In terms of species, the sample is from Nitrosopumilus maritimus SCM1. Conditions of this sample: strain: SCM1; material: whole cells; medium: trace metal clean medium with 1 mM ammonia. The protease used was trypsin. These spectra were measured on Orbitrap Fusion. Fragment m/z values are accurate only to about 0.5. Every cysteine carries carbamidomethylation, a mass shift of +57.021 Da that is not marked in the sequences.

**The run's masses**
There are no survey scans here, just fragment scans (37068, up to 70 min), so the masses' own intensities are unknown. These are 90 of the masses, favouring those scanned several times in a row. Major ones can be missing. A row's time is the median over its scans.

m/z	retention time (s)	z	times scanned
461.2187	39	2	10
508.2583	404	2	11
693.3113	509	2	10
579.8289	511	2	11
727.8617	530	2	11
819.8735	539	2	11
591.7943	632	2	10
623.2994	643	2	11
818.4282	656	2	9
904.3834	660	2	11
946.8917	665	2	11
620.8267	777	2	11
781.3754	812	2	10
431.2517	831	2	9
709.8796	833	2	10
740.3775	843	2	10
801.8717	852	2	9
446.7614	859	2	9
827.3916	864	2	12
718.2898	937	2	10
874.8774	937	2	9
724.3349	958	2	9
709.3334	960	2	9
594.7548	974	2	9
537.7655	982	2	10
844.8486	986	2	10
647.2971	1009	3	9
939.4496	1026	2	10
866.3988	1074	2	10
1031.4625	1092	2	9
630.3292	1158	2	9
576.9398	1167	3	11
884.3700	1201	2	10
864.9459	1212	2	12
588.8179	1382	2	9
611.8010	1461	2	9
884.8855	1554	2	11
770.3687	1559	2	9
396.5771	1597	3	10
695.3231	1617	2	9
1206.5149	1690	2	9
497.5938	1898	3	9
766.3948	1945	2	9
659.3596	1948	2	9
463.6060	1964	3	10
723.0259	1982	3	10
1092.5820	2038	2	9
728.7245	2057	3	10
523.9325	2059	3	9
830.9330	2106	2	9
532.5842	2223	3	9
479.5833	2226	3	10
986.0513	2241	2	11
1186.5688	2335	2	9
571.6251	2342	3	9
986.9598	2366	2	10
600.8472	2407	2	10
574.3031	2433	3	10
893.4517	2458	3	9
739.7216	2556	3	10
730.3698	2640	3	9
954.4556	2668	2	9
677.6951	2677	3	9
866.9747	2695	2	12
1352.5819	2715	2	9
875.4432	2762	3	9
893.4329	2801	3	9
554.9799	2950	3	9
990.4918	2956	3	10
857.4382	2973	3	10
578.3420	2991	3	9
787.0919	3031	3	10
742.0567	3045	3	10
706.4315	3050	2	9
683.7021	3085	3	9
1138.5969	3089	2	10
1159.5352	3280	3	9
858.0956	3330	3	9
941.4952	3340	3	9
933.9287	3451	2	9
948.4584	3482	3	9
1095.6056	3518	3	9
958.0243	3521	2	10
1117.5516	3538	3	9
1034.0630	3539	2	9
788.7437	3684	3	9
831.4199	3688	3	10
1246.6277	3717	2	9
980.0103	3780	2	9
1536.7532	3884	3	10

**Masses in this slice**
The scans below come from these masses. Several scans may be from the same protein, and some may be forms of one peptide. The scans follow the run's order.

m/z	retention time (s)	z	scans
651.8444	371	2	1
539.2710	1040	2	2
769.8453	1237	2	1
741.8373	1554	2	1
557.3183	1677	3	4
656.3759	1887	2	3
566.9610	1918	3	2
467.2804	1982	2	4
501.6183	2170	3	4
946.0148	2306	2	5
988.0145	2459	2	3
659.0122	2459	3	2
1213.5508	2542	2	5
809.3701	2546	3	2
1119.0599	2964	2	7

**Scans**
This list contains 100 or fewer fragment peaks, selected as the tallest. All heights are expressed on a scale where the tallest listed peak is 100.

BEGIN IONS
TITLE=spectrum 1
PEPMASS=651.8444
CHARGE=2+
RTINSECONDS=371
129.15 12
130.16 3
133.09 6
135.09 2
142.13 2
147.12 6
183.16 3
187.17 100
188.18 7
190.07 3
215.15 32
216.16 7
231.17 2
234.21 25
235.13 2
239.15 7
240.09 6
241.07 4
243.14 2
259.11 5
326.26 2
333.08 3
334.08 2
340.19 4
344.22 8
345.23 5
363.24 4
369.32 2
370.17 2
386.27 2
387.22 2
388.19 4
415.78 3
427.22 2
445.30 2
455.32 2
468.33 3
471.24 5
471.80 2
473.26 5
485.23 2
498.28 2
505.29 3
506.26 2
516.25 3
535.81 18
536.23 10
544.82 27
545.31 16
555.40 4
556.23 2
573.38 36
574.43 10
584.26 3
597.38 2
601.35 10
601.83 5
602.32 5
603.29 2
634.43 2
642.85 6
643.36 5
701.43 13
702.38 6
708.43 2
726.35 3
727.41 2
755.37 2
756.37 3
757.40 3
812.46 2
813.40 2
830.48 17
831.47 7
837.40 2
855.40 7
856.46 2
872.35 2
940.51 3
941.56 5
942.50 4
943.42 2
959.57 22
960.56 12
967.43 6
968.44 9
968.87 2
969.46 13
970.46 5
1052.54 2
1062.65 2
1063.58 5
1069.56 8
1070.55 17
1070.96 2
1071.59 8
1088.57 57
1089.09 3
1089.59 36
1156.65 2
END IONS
Fragment annotation: 187.17: a_2, 1088.57: y_9, 573.38: y_5, 215.15: b_2, 544.82: y_9++, 234.21: y_2, 959.57: y_8, 830.48: y_7, 1070.55: y_9-H2O, 701.43: y_6, 960.56: y_8 13C, 129.15: y_1-H2O, 574.43: y_5 13C, 601.35: y_10++, 1069.56: b_9, 344.22: b_3, 831.47: y_7 13C, 147.12: y_1, 941.56: y_8-H2O, 473.26: b_4, 602.32: b_5, 555.40: y_5-H2O, 363.24: y_3, 584.26: b_5-H2O, 415.78: y_7++, 940.51: b_8, 1052.54: b_9-NH3, 326.26: b_3-H2O, 603.29: b_5 13C
Best match: TIEEEKPIESK
Match confidence: 0.99
Alternative assignments: none
Source protein: Type 2 DNA topoisomerase 6 subunit B (top6B, A9A3P2)

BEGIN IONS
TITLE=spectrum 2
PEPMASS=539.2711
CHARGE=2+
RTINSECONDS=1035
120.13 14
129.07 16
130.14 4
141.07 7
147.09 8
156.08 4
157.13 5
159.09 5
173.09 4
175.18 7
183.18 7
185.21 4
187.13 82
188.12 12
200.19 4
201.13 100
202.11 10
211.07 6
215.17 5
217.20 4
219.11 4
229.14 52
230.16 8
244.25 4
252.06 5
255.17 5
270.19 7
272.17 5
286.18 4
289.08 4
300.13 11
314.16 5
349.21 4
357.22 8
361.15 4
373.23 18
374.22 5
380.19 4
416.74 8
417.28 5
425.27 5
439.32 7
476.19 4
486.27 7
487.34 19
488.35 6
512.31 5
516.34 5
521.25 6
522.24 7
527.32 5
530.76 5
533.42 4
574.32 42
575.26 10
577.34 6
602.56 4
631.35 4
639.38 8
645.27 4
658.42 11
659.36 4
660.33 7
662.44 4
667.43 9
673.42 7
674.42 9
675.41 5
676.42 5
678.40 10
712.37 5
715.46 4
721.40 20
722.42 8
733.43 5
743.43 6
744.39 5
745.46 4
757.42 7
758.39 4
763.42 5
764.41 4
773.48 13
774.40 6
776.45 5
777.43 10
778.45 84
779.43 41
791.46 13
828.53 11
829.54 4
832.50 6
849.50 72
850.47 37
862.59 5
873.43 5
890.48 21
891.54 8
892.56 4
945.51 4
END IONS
Fragment annotation: 201.13: a_2, 778.45: y_7, 849.50: y_8, 229.14: b_2, 574.32: y_5, 779.43: y_7 13C, 850.47: y_8 13C, 721.40: y_6, 487.34: y_4, 373.23: y_3, 120.13: Imm-F, 300.13: b_3, 575.26: y_5 13C, 722.42: y_6 13C, 357.22: b_4, 486.27: b_5-H2O, 175.18: y_1, 488.35: y_4 13C, 211.07: b_2-H2O, 157.13: y_1-H2O, 374.22: y_3 13C, 272.17: a_3, 945.51: y_9-NH3
Best match: DLAGFSNPTR
Match confidence: 0.99
Alternative assignments: none
Source protein: Type 2 DNA topoisomerase 6 subunit B (top6B, A9A3P2)

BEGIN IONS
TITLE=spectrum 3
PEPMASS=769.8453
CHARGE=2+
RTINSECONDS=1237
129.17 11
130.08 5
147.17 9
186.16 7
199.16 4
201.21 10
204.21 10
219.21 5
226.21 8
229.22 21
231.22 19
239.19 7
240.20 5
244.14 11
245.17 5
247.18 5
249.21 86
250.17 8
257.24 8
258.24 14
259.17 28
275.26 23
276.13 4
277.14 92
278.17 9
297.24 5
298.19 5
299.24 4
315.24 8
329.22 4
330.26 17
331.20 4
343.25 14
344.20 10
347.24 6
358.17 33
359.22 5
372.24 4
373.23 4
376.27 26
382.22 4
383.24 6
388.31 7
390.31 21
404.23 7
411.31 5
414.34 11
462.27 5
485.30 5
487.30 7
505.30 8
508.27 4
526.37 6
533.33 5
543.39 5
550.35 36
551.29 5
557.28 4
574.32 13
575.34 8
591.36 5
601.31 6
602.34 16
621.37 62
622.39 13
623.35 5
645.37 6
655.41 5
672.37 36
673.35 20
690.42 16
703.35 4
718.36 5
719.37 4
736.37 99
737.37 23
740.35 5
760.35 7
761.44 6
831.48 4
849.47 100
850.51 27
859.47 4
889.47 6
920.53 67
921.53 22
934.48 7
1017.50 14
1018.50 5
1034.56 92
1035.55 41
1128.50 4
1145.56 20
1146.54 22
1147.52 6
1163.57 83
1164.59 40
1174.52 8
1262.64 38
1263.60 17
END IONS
Fragment annotation: 849.47: y_7, 736.37: y_6, 1034.56: y_9, 277.14: b_2, 249.21: a_2, 1163.57: y_10, 920.53: y_8, 621.37: y_5, 1035.55: y_9 13C, 1164.59: y_10 13C, 1262.64: y_11, 672.37: b_6-H2O, 550.35: y_4, 358.17: b_3-H2O, 259.17: b_2-H2O, 850.51: y_7 13C, 376.27: b_3, 737.37: y_6 13C, 275.26: y_2, 921.53: y_8 13C, 1146.54: y_10-NH3, 390.31: y_3, 1145.56: y_10-H2O, 1263.60: y_11 13C, 602.34: b_5-NH3, 690.42: b_6, 1017.50: y_9-NH3, 258.24: y_2-NH3, 622.39: y_5 13C, 129.17: y_1-H2O, 147.17: y_1, 505.30: b_4, 257.24: y_2-H2O, 487.30: b_4-H2O, 1147.52: y_10-NH3 13C, 601.31: b_5-H2O, 359.22: b_3-H2O 13C, 551.29: y_4 13C, 1018.50: y_9-NH3 13C, 718.36: y_6-H2O, 533.33: y_4-NH3, 591.36: a_5, 373.23: y_3-NH3, 372.24: y_3-H2O, 831.48: y_7-H2O
Best match: EFVENALDACDQK
Match confidence: 0.99
Alternative assignments: none
Source protein: Type 2 DNA topoisomerase 6 subunit B (top6B, A9A3P2)

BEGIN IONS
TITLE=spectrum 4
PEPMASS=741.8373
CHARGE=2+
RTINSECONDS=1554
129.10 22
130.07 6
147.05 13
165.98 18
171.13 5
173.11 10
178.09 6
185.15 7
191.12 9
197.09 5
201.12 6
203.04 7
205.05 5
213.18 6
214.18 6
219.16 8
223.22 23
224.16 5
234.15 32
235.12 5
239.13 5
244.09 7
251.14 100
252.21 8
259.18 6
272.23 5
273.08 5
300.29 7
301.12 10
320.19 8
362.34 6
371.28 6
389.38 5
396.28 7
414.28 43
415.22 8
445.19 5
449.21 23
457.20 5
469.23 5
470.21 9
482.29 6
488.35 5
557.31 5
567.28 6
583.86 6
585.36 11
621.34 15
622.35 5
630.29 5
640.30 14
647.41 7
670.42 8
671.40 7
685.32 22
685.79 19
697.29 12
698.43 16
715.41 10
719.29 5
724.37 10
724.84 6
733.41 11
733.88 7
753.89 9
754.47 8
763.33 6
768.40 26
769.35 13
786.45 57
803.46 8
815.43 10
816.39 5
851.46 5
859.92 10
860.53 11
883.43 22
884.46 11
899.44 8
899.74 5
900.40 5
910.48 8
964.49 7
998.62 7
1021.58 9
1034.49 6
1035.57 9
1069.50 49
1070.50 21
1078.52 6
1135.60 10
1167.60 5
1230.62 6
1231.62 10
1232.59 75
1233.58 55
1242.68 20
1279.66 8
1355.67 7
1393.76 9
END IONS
Fragment annotation: 251.14: b_2, 1232.59: y_10, 1233.58: y_10 13C, 1069.50: y_9, 414.28: b_3, 234.15: y_2, 768.40: y_7, 449.21: y_4, 223.22: a_2, 685.32: y_11++, 129.10: y_1-H2O, 883.43: y_8, 1070.50: y_9 13C, 621.34: y_6, 769.35: y_7 13C, 147.05: y_1, 697.29: b_5-H2O, 884.46: y_8 13C, 715.41: b_5, 1231.62: b_10-H2O, 415.22: b_3 13C, 396.28: b_3-H2O, 362.34: y_3, 1034.49: b_8, 622.35: y_6 13C
Best match: LHYWDFGDSQSK
Match confidence: 0.99
Alternative assignments: none
Source protein: Type 2 DNA topoisomerase 6 subunit B (top6B, A9A3P2)

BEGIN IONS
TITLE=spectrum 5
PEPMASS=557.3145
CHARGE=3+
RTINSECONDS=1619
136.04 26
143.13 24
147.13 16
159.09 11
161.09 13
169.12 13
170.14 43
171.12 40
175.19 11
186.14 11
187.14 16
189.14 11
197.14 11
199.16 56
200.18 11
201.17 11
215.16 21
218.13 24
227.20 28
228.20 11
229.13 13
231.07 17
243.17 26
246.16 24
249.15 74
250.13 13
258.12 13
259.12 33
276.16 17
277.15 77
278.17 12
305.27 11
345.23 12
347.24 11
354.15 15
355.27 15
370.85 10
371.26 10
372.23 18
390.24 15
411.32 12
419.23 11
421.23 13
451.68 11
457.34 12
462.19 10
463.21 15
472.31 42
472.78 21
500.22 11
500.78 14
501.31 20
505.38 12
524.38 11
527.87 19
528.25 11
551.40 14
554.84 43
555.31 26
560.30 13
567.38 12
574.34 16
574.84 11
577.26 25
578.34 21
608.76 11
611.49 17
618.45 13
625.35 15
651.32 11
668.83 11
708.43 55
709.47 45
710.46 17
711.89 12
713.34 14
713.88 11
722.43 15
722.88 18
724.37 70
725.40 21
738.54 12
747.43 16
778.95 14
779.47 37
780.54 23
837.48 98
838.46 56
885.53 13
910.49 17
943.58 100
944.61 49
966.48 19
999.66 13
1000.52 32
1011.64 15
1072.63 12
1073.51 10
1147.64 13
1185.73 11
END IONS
Fragment annotation: 943.58: y_8, 199.16: a_2, 944.61: y_8 13C, 472.31: y_8++, 227.20: b_2, 276.16: y_2, 747.43: y_6, 147.13: y_1, 722.43: y_12++, 778.95: y_13++, 618.45: y_5, 258.12: y_2-H2O, 505.38: y_4, 1072.63: y_9, 1185.73: y_10, 462.19: b_8++
Best match: ILEELEPVEIKTEK
Match confidence: 0.99
Alternative assignments: none
Source protein: Type 2 DNA topoisomerase 6 subunit B (top6B, A9A3P2)

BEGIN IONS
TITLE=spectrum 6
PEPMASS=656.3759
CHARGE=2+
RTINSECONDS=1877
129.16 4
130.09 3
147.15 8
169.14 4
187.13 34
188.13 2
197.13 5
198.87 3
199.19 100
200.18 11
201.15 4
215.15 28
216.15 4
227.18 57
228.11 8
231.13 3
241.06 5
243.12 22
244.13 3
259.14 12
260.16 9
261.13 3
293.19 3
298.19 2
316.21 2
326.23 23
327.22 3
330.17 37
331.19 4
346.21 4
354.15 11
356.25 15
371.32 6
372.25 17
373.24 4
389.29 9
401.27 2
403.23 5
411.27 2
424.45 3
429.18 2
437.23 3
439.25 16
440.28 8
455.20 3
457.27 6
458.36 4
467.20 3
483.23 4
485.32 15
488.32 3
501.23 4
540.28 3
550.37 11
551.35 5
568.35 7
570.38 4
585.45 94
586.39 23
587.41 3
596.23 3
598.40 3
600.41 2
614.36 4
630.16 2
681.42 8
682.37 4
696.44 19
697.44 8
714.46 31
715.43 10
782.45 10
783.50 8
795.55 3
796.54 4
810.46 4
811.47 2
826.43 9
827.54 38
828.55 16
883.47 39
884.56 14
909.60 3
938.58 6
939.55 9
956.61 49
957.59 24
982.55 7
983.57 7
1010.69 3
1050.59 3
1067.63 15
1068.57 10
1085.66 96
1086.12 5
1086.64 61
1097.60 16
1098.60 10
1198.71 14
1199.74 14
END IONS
Compared with scan 5, this peptide measures about 358.18 Da lighter. Recurring here: scan 5's b_2 and y_1. Shifted by that mass, divided by the ion's charge: scan 5's y_6 to 389.29 (y_3 here), y_8 to 585.45 (y_5 here), y_8++ to 293.19 (y_5++ here), y_9 to 714.46 (y_6 here), y_10 to 827.54 (y_7 here).
Fragment annotation: 199.19: a_2, 1085.66: y_9, 585.45: y_5, 227.18: b_2, 956.61: y_8, 827.54: y_7, 714.46: y_6, 957.59: y_8 13C, 586.39: y_5 13C, 243.12: y_2-NH3, 696.44: y_6-H2O, 372.25: y_3-NH3, 828.55: y_7 13C, 485.32: b_4, 1067.63: y_9-H2O, 356.25: b_3, 1198.71: y_10, 715.43: y_6 13C, 939.55: y_8-NH3, 389.29: y_3, 147.15: y_1, 568.35: y_5-NH3, 938.58: y_8-H2O, 457.27: a_4, 371.32: y_3-H2O, 129.16: y_1-H2O, 570.38: a_5, 373.24: y_3-NH3 13C, 796.54: a_7, 488.32: y_4, 598.40: b_5, 293.19: y_5++
Best match: ILEELEPVEIK
Match confidence: 0.99
Alternative assignments: none
Source protein: Type 2 DNA topoisomerase 6 subunit B (top6B, A9A3P2)

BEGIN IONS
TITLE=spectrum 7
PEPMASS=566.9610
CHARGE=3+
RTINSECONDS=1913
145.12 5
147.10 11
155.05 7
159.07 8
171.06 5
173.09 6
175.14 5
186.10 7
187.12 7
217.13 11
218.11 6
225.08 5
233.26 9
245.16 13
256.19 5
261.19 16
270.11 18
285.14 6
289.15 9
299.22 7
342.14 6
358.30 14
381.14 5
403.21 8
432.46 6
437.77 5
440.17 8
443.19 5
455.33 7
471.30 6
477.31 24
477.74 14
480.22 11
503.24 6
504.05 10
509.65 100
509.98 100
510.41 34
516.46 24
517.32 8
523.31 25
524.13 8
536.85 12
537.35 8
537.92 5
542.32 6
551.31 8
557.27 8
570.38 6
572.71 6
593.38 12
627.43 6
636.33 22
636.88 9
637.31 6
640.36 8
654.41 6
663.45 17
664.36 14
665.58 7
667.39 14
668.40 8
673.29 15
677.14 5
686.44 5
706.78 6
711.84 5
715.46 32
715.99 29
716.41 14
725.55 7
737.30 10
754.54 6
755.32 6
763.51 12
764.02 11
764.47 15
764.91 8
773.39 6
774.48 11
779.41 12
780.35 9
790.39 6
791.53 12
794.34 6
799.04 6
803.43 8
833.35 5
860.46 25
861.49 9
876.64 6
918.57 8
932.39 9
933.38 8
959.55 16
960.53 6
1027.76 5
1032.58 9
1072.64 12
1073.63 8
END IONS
Fragment annotation: 509.65: y_13+++, 715.46: y_12++, 860.46: y_7, 523.31: y_4, 636.33: y_5, 270.11: b_3, 959.55: y_8, 1072.64: y_9, 536.85: y_9++, 593.38: y_10++, 764.02: y_13++, 480.22: y_8++, 861.49: y_7 13C, 524.13: y_4 13C, 1073.63: y_9 13C, 155.05: b_2-H2O, 627.43: b_6, 773.39: y_6, 960.53: y_8 13C, 173.09: b_2, 175.14: y_1, 145.12: a_2
Best match: GDPPFIIVSHICSTR
Match confidence: 0.99
Alternative assignments: none
Source protein: Type 2 DNA topoisomerase 6 subunit B (top6B, A9A3P2)

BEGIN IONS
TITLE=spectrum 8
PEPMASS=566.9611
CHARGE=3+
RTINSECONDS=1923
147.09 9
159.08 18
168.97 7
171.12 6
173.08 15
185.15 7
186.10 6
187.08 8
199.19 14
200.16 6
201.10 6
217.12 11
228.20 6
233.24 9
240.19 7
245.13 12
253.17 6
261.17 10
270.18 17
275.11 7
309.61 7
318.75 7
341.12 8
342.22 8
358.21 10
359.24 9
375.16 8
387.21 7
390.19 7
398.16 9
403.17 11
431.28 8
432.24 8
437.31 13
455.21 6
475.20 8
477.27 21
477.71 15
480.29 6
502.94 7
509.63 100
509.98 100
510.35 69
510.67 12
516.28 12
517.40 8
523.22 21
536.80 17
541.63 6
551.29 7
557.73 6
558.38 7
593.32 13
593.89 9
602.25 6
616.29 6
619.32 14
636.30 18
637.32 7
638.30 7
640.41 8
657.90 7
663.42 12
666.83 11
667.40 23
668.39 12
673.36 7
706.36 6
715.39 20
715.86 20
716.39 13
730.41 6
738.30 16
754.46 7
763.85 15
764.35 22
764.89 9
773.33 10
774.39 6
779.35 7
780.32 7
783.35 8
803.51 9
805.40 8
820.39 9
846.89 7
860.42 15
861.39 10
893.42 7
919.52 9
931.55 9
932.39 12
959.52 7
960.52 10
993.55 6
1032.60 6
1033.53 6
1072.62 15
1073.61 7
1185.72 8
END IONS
Same precursor as scan 7 and at about the same time. Shared peaks include scan 7's y_8, y_8++, y_9, y_9++, y_10++, y_12++, y_13++ and y_13+++.
Fragment annotation: 509.63: y_13+++, 523.22: y_4, 715.39: y_12++, 636.30: y_5, 270.18: b_3, 536.80: y_9++, 763.85: y_13++, 1072.62: y_9, 173.08: b_2, 860.42: y_7, 619.32: y_5-NH3, 593.32: y_10++, 666.83: y_11++, 773.33: y_6, 1185.72: y_10, 1073.61: y_9 13C, 387.21: y_6++, 959.52: y_8, 318.75: y_5++, 637.32: y_5 13C, 480.29: y_8++, 774.39: y_6 13C
Best match: GDPPFIIVSHICSTR
Match confidence: 0.99
Alternative assignments: none
Source protein: Type 2 DNA topoisomerase 6 subunit B (top6B, A9A3P2)

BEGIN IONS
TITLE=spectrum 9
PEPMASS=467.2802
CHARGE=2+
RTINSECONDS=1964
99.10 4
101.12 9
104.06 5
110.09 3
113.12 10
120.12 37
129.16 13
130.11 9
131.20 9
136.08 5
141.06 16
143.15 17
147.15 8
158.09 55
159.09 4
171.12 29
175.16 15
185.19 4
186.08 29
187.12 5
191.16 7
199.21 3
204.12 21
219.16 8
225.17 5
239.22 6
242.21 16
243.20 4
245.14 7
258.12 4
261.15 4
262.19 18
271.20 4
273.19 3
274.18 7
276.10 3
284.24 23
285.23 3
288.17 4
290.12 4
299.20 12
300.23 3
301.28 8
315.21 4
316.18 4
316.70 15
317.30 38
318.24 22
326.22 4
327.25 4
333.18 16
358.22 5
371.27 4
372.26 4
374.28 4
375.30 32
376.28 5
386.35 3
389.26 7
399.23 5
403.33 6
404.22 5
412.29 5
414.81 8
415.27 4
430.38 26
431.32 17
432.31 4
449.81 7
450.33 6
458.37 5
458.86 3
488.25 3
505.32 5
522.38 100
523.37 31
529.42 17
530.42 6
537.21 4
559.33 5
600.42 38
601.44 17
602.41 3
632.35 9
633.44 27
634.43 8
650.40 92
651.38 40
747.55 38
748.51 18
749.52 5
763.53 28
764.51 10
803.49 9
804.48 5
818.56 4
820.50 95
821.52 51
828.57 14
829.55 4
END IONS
Fragment annotation: 522.38: y_4, 820.50: y_7, 650.40: y_5, 158.09: y_1-NH3, 821.52: y_7 13C, 651.38: y_5 13C, 120.12: Imm-F, 375.30: y_3, 523.37: y_4 13C, 171.12: b_2, 763.53: y_6, 284.24: b_3, 262.19: y_2, 143.15: a_2, 175.16: y_1, 764.51: y_6 13C, 803.49: y_7-NH3, 632.35: y_5-H2O, 245.14: y_2-NH3, 804.48: y_7-NH3 13C, 559.33: b_5, 505.32: y_4-NH3, 412.29: b_4, 376.28: y_3 13C, 358.22: y_3-NH3
Best match: LGLQFLSR
Match confidence: 0.99
Alternative assignments: none
Source protein: Type 2 DNA topoisomerase 6 subunit B (top6B, A9A3P2)

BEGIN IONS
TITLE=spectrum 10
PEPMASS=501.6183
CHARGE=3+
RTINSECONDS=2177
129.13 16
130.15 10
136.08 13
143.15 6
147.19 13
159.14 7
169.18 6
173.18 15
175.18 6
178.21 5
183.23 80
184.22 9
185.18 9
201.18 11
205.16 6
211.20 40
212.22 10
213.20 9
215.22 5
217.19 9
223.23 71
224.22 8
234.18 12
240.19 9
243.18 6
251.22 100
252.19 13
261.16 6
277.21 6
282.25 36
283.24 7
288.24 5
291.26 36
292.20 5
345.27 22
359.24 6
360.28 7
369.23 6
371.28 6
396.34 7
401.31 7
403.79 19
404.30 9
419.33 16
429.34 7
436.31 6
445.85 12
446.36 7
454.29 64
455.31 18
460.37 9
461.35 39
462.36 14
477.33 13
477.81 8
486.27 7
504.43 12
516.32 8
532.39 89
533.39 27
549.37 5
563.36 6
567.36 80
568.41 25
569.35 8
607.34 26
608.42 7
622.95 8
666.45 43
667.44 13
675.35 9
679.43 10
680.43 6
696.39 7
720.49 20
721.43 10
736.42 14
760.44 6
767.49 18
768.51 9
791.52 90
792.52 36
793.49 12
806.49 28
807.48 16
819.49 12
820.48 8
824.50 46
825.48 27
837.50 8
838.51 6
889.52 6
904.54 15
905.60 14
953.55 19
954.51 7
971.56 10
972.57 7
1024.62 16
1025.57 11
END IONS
Fragment annotation: 251.22: b_2, 532.39: b_5, 567.36: y_5, 223.23: a_2, 454.29: y_4, 824.50: y_8, 666.45: y_6, 461.35: b_4, 291.26: y_3, 533.39: b_5 13C, 825.48: y_8 13C, 568.41: y_5 13C, 767.49: y_7, 455.31: y_4 13C, 1024.62: y_10-H2O, 129.13: y_1-H2O, 419.33: b_8++, 462.36: b_4 13C, 736.42: b_7, 136.08: Imm-Y, 667.44: y_6 13C, 147.19: y_1, 234.18: y_2, 504.43: a_5, 819.49: b_8-H2O, 1025.57: y_10-H2O 13C, 971.56: y_9, 679.43: b_6, 217.19: y_2-NH3, 768.51: y_7 13C, 837.50: b_8, 516.32: b_10-H2O++, 972.57: y_9 13C, 486.27: y_9++, 436.31: y_4-H2O, 549.37: y_5-H2O
Best match: HIPLAFGTVLYGSK
Match confidence: 0.99
Alternative assignments: none
Source protein: Type 2 DNA topoisomerase 6 subunit B (top6B, A9A3P2)

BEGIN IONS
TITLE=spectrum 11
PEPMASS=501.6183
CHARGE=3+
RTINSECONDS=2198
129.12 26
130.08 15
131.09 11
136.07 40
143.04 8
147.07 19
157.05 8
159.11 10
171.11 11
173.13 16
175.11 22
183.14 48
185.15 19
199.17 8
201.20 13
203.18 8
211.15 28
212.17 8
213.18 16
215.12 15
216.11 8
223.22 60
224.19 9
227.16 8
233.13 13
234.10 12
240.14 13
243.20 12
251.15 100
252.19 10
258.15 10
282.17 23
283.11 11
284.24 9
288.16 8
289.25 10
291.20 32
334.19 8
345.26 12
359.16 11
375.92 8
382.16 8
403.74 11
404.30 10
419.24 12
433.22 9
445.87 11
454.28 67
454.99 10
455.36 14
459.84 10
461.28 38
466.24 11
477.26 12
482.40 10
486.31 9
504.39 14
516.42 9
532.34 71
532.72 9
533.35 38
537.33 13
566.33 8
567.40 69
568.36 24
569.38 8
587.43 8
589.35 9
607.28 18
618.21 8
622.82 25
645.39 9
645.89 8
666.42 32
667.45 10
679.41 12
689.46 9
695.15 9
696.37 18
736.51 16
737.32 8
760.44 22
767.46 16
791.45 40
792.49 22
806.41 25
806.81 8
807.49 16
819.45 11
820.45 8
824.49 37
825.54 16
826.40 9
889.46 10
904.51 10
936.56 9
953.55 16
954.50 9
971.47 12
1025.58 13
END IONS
Same precursor as scan 10 and at about the same time. Shared peaks include that scan's y_3, y_4, y_5, y_6, y_7, y_8, y_9 and y_9++.
Fragment annotation: 251.15: b_2, 532.34: b_5, 567.40: y_5, 454.28: y_4, 223.22: a_2, 136.07: Imm-Y, 461.28: b_4, 824.49: y_8, 666.42: y_6, 291.20: y_3, 129.12: y_1-H2O, 568.36: y_5 13C, 147.07: y_1, 767.46: y_7, 736.51: b_7, 825.54: y_8 13C, 504.39: a_5, 233.13: b_2-H2O, 971.47: y_9, 419.24: b_8++, 679.41: b_6, 819.45: b_8-H2O, 667.45: y_6 13C, 936.56: b_9, 486.31: y_9++, 737.32: b_7 13C, 334.19: y_6++
Best match: HIPLAFGTVLYGSK
Match confidence: 0.99
Alternative assignments: none
Source protein: Type 2 DNA topoisomerase 6 subunit B (top6B, A9A3P2)

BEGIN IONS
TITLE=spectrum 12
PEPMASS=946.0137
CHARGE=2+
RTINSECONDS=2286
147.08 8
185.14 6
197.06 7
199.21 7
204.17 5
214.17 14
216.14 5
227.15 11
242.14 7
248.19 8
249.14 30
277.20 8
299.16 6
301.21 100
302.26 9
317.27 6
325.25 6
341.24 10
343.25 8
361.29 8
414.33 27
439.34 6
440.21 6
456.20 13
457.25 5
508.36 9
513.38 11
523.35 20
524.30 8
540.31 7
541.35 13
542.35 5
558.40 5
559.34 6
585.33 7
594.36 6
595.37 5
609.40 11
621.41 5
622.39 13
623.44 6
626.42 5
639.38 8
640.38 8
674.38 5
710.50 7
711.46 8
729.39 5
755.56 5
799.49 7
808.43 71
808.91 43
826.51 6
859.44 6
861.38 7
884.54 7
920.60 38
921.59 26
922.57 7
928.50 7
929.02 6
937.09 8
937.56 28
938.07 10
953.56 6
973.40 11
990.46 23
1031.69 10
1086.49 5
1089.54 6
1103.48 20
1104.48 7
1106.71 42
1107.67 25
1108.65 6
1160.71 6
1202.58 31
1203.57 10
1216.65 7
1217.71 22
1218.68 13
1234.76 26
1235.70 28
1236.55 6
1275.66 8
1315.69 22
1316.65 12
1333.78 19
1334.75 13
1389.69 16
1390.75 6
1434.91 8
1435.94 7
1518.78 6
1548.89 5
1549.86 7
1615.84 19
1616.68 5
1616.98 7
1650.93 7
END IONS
Fragment annotation: 1106.71: y_10, 920.60: y_8, 1234.76: y_11, 921.59: y_8 13C, 1107.67: y_10 13C, 1315.69: y_12-H2O, 1217.71: y_11-NH3, 1333.78: y_12, 1615.84: a_15, 214.17: a_2, 1218.68: y_11-NH3 13C, 541.35: b_5-NH3, 1334.75: y_12 13C, 1316.65: y_12-H2O 13C, 609.40: y_5, 1031.69: y_9-H2O, 508.36: y_4, 937.09: precursor-H2O++, 147.08: y_1, 361.29: y_3, 248.19: y_2, 639.38: b_6-H2O, 1434.91: y_13, 242.14: b_2, 1216.65: y_11-H2O, 710.50: y_6, 540.31: b_5-H2O, 1435.94: y_13 13C, 440.21: b_4-NH3, 439.34: b_4-H2O, 325.25: b_3-H2O, 953.56: b_9-H2O, 558.40: b_5, 542.35: b_5-NH3 13C, 1548.89: y_14
Best match: QLTNTVQGEPLTTFLTK
Match confidence: 0.99
Alternative assignments: none
Source protein: Type 2 DNA topoisomerase 6 subunit B (top6B, A9A3P2)

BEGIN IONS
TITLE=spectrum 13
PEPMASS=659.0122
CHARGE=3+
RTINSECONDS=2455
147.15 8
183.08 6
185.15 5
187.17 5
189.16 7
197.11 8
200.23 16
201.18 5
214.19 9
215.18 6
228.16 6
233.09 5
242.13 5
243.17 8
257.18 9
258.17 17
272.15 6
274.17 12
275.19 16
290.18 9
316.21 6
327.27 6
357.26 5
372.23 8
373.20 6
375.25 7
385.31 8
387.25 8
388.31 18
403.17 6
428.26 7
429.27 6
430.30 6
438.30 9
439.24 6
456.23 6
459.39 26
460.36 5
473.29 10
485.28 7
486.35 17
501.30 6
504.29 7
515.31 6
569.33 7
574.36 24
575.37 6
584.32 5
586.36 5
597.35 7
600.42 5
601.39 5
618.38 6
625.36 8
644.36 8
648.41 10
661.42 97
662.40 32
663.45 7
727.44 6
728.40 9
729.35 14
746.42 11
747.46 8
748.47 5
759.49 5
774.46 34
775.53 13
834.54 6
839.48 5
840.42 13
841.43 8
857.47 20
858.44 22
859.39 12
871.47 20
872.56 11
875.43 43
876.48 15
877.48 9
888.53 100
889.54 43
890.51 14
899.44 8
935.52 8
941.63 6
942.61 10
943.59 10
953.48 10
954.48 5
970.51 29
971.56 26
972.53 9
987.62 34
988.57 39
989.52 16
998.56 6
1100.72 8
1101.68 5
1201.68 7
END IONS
Fragment annotation: 888.53: y_8, 661.42: y_6, 875.43: b_8, 889.54: y_8 13C, 988.57: b_9, 774.46: y_7, 987.62: y_9, 662.40: y_6 13C, 970.51: b_9-H2O or y_9-NH3, 459.39: y_4, 574.36: y_5, 858.44: b_8-NH3, 871.47: y_8-NH3, 857.47: b_8-H2O, 388.31: y_3, 258.17: y_2-NH3, 275.19: y_2, 989.52: b_9 13C, 876.48: b_8 13C, 729.35: b_7-NH3, 775.53: y_7 13C, 859.39: b_8-NH3 13C, 872.56: y_8-NH3 13C, 746.42: b_7, 728.40: b_7-H2O, 290.18: b_3, 257.18: y_2-H2O, 1100.72: y_10, 385.31: b_4-H2O, 644.36: y_6-NH3, 147.15: y_1, 504.29: b_5, 189.16: b_2, 1201.68: b_11, 618.38: b_6, 272.15: b_3-H2O, 403.17: b_4, 575.37: y_5 13C, 1101.68: y_10 13C, 460.36: y_4 13C, 600.42: b_6-H2O
Best match: MGTLTNQELVNLSDALQK
Match confidence: 0.99
Alternative assignments: none
Source protein: Type 2 DNA topoisomerase 6 subunit B (top6B, A9A3P2)

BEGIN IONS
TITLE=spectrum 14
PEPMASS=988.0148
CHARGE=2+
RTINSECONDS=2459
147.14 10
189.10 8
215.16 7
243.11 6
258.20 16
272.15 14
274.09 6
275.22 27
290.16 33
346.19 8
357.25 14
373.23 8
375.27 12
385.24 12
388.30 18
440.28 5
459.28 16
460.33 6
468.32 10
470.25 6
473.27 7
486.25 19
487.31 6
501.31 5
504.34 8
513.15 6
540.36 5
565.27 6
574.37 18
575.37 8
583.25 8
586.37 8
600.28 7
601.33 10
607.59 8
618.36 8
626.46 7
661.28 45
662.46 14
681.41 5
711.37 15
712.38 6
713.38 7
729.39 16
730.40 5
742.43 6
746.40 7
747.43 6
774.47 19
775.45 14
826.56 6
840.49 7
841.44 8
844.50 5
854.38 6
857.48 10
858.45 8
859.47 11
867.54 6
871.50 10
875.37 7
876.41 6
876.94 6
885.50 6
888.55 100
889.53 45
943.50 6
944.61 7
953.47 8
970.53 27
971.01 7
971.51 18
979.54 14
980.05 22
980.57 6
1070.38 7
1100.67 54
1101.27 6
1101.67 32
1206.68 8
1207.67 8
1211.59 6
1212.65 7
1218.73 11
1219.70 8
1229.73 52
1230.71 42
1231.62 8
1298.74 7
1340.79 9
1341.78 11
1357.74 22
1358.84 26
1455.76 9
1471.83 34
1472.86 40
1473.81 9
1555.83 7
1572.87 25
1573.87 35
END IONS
Same neutral mass as scan 13, in a different charge state and at about the same time. Recurring here: scan 13's y_2, y_3, y_4, y_5, y_6, y_7, y_8 and y_10.
Fragment annotation: 888.55: y_8, 1100.67: y_10, 1229.73: y_11, 661.28: y_6, 889.53: y_8 13C, 1230.71: y_11 13C, 1471.83: y_13, 290.16: b_3, 275.22: y_2, 970.53: b_9-H2O or y_9-NH3, 1572.87: y_14, 1357.74: y_12, 486.25: b_5-H2O, 774.47: y_7, 388.30: y_3, 574.37: y_5, 459.28: y_4, 258.20: y_2-NH3, 729.39: b_7-NH3, 662.46: y_6 13C, 272.15: b_3-H2O, 375.27: a_4, 385.24: b_4-H2O, 601.33: b_6-NH3, 857.48: b_8-H2O, 871.50: y_8-NH3, 147.14: y_1, 1340.79: y_12-NH3, 189.10: b_2, 618.36: b_6, 504.34: b_5, 575.37: y_5 13C, 1212.65: y_11-NH3, 1555.83: y_14-NH3, 746.40: b_7, 600.28: b_6-H2O, 875.37: b_8, 460.33: y_4 13C, 730.40: b_7-NH3 13C
Best match: MGTLTNQELVNLSDALQK
Match confidence: 0.99
Alternative assignments: none
Source protein: Type 2 DNA topoisomerase 6 subunit B (top6B, A9A3P2)

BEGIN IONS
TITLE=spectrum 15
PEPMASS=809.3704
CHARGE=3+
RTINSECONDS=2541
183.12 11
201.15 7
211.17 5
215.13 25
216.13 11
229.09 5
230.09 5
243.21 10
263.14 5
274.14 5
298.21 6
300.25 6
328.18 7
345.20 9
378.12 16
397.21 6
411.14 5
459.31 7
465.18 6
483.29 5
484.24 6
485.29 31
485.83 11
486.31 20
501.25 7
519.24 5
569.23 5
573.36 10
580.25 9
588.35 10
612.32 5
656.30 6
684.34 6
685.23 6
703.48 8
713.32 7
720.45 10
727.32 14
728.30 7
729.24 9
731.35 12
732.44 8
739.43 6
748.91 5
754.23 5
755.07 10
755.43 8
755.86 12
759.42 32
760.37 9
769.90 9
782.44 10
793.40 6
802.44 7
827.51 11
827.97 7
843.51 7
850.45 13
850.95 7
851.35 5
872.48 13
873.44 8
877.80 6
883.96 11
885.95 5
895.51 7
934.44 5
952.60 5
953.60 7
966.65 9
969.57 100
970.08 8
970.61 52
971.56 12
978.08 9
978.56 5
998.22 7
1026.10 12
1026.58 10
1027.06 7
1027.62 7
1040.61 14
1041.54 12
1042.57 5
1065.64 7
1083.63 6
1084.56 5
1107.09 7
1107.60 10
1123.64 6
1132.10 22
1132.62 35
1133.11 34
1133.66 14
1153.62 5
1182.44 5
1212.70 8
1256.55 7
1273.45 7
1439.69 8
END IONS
Fragment annotation: 969.57: y_9, 759.42: y_7, 485.29: y_9++, 486.31: y_4, 378.12: b_3, 727.32: b_6, 1040.61: y_10, 850.45: y_16++, 872.48: y_8, 1041.54: y_10 13C, 573.36: y_5, 720.45: b_13-H2O++, 729.24: b_13++, 760.37: y_7 13C, 873.44: y_8 13C, 728.30: b_6 13C, 1273.45: b_11, 656.30: b_5, 684.34: y_6-H2O, 263.14: b_2, 885.95: y_17++, 1153.62: y_11
Best match: FDDFMAPDSSCLAPLGESPLEK
Match confidence: 0.99
Alternative assignments: none
Source protein: Type 2 DNA topoisomerase 6 subunit B (top6B, A9A3P2)

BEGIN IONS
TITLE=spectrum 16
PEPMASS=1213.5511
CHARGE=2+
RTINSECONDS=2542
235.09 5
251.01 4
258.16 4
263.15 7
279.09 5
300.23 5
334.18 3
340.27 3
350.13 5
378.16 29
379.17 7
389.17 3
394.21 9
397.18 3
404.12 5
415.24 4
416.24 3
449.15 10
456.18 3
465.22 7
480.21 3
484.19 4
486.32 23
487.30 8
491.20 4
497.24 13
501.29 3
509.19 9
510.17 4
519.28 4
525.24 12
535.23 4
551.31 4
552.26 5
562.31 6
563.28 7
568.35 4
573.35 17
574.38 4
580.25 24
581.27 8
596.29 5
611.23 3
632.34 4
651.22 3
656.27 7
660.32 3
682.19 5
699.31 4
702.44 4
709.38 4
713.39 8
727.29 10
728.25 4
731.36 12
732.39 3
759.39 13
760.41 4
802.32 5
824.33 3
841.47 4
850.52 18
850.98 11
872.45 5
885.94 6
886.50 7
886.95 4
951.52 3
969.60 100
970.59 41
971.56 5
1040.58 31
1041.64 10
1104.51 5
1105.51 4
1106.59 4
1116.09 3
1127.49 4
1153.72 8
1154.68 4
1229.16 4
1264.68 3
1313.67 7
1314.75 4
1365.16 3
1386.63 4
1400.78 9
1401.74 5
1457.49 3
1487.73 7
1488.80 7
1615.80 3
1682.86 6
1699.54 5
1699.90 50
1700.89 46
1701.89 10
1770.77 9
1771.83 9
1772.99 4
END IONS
Same neutral mass as scan 15, at another charge and at about the same time. The peaks in common include that scan's y_5, y_7, y_8, y_9, y_10, y_11, y_16++ and y_17++.
Fragment annotation: 969.60: y_9, 1699.90: y_16, 1700.89: y_16 13C, 970.59: y_9 13C, 1040.58: y_10, 378.16: b_3, 486.32: y_4, 850.52: y_16++, 573.35: y_5, 759.39: y_7, 497.24: a_4, 525.24: b_4, 727.29: b_6, 1041.64: y_10 13C, 1771.83: y_17 13C, 1770.77: y_17, 1400.78: y_13, 1153.72: y_11, 487.30: y_4 13C, 656.27: b_5, 263.15: b_2, 1488.80: y_14 13C, 1313.67: y_12, 379.17: b_3 13C, 1487.73: y_14, 885.94: y_17++, 1682.86: y_16-NH3, 1401.74: y_13 13C, 872.45: y_8, 235.09: a_2, 350.13: a_3, 574.38: y_5 13C, 760.41: y_7 13C, 1314.75: y_12 13C, 728.25: b_6 13C, 709.38: b_6-H2O, 1386.63: b_12, 1154.68: y_11 13C, 699.31: a_6, 258.16: y_2-H2O, 702.44: y_6, 824.33: b_7, 389.17: y_3, 1457.49: b_13
Best match: FDDFMAPDSSCLAPLGESPLEK
Match confidence: 0.99
Alternative assignments: none
Source protein: Type 2 DNA topoisomerase 6 subunit B (top6B, A9A3P2)

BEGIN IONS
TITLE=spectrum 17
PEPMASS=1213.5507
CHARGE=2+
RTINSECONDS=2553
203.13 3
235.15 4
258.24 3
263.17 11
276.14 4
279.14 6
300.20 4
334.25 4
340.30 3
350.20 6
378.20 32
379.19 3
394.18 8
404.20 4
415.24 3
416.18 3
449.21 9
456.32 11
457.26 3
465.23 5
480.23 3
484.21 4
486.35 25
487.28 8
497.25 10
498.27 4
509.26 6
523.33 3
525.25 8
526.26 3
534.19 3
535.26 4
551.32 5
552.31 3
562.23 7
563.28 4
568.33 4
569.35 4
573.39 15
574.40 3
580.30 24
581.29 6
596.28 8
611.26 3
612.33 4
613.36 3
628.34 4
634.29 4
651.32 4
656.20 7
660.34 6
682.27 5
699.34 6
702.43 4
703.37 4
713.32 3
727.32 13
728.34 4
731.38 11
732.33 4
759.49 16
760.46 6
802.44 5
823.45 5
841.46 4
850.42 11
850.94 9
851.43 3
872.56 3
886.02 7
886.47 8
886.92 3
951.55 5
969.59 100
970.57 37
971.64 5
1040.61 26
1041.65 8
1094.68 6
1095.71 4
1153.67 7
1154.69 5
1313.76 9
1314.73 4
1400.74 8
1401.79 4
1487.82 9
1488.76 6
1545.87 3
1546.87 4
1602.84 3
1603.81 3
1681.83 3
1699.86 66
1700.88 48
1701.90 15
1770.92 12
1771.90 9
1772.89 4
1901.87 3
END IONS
Same precursor as scan 16 and at about the same time. The peaks in common include that scan's y_11, y_12, y_13, y_14, y_16, y_16++, y_17 and y_17++.
Fragment annotation: 969.59: y_9, 1699.86: y_16, 1700.88: y_16 13C, 970.57: y_9 13C, 378.20: b_3, 1040.61: y_10, 486.35: y_4, 759.49: y_7, 573.39: y_5, 727.32: b_6, 1770.92: y_17, 850.42: y_16++, 263.17: b_2, 497.25: a_4, 1313.76: y_12, 1771.90: y_17 13C, 1487.82: y_14, 1041.65: y_10 13C, 525.25: b_4, 1400.74: y_13, 487.28: y_4 13C, 1153.67: y_11, 656.20: b_5, 886.02: y_17++, 699.34: a_6, 1488.76: y_14 13C, 760.46: y_7 13C, 350.20: a_3, 1154.69: y_11 13C, 1401.79: y_13 13C, 628.34: a_5, 702.43: y_6, 276.14: y_2, 728.34: b_6 13C, 235.15: a_2, 1314.73: y_12 13C, 872.56: y_8, 574.40: y_5 13C, 1602.84: y_15, 379.19: b_3 13C, 1901.87: y_18, 1603.81: y_15 13C, 1681.83: y_16-H2O, 258.24: y_2-H2O, 526.26: b_4 13C
Best match: FDDFMAPDSSCLAPLGESPLEK
Match confidence: 0.99
Alternative assignments: none
Source protein: Type 2 DNA topoisomerase 6 subunit B (top6B, A9A3P2)

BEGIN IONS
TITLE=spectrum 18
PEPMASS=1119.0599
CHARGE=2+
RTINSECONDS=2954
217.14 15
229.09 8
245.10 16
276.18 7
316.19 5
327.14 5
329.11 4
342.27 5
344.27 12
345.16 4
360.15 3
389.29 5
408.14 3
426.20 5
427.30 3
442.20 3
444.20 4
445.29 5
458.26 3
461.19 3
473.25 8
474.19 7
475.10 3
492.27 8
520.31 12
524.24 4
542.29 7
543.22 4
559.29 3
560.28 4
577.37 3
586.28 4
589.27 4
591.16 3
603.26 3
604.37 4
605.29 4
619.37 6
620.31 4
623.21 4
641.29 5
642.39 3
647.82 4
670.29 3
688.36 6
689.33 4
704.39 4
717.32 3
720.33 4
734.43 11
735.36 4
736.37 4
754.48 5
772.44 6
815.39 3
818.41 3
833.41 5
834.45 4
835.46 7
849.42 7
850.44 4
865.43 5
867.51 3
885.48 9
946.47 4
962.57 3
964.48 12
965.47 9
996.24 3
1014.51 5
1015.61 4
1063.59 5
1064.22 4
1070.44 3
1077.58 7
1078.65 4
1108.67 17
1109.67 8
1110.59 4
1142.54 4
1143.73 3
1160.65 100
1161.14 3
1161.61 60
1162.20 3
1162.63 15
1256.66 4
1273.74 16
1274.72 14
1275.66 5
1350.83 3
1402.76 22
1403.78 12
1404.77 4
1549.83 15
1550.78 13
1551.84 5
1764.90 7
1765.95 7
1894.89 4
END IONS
Fragment annotation: 1160.65: y_10, 1402.76: y_12, 1273.74: y_11, 245.10: b_2, 1549.83: y_13, 217.14: a_2, 1274.72: y_11 13C, 1550.78: y_13 13C, 344.27: b_3, 964.48: b_8, 520.31: y_4, 1403.78: y_12 13C, 734.43: y_6, 965.47: b_8 13C, 473.25: b_4, 1764.90: y_15, 849.42: y_7, 835.46: b_7, 542.29: b_5-H2O, 276.18: y_2, 1077.58: b_9, 1765.95: y_15 13C, 619.37: y_5, 688.36: b_6, 316.19: a_3, 389.29: y_3, 1063.59: y_9, 445.29: a_4, 1275.66: b_11, 1142.54: y_10-H2O, 850.44: y_7 13C, 560.28: b_5, 946.47: b_8-H2O, 1256.66: y_11-NH3, 735.36: y_6 13C, 1078.65: b_9 13C, 717.32: y_6-NH3, 670.29: b_6-H2O, 818.41: b_7-NH3, 962.57: y_8, 1143.73: y_10-H2O 13C
Best match: MIVESQFEIPTIDDVMIEK
Match confidence: 0.99
Alternative assignments: none
Source protein: Type 2 DNA topoisomerase 6 subunit B (top6B, A9A3P2)

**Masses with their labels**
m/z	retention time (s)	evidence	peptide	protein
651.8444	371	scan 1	TIEEEKPIESK	top6B
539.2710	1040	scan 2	DLAGFSNPTR	top6B
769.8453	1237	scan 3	EFVENALDACDQK	top6B
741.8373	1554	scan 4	LHYWDFGDSQSK	top6B
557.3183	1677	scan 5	ILEELEPVEIKTEK	top6B
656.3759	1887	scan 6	ILEELEPVEIK	top6B
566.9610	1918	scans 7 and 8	GDPPFIIVSHICSTR	top6B
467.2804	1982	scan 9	LGLQFLSR	top6B
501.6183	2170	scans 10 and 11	HIPLAFGTVLYGSK	top6B
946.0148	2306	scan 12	QLTNTVQGEPLTTFLTK	top6B
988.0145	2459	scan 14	MGTLTNQELVNLSDALQK	top6B
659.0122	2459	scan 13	MGTLTNQELVNLSDALQK	top6B
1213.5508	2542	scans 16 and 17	FDDFMAPDSSCLAPLGESPLEK	top6B
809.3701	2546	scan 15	FDDFMAPDSSCLAPLGESPLEK	top6B
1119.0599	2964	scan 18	MIVESQFEIPTIDDVMIEK	top6B

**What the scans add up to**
- Scans 1, 2, 3, 4, 5, 6, 7, 8, 9, 10, 11, 12, 13, 14, 15, 16, 17 and 18: 13 peptides of Type 2 DNA topoisomerase 6 subunit B (top6B, A9A3P2). These scans cover residues 22-31, 39-51, 89-102, 245-263, 327-338, 351-367, 392-431, 510-524, 547-554 and 602-626 of its 626 residues.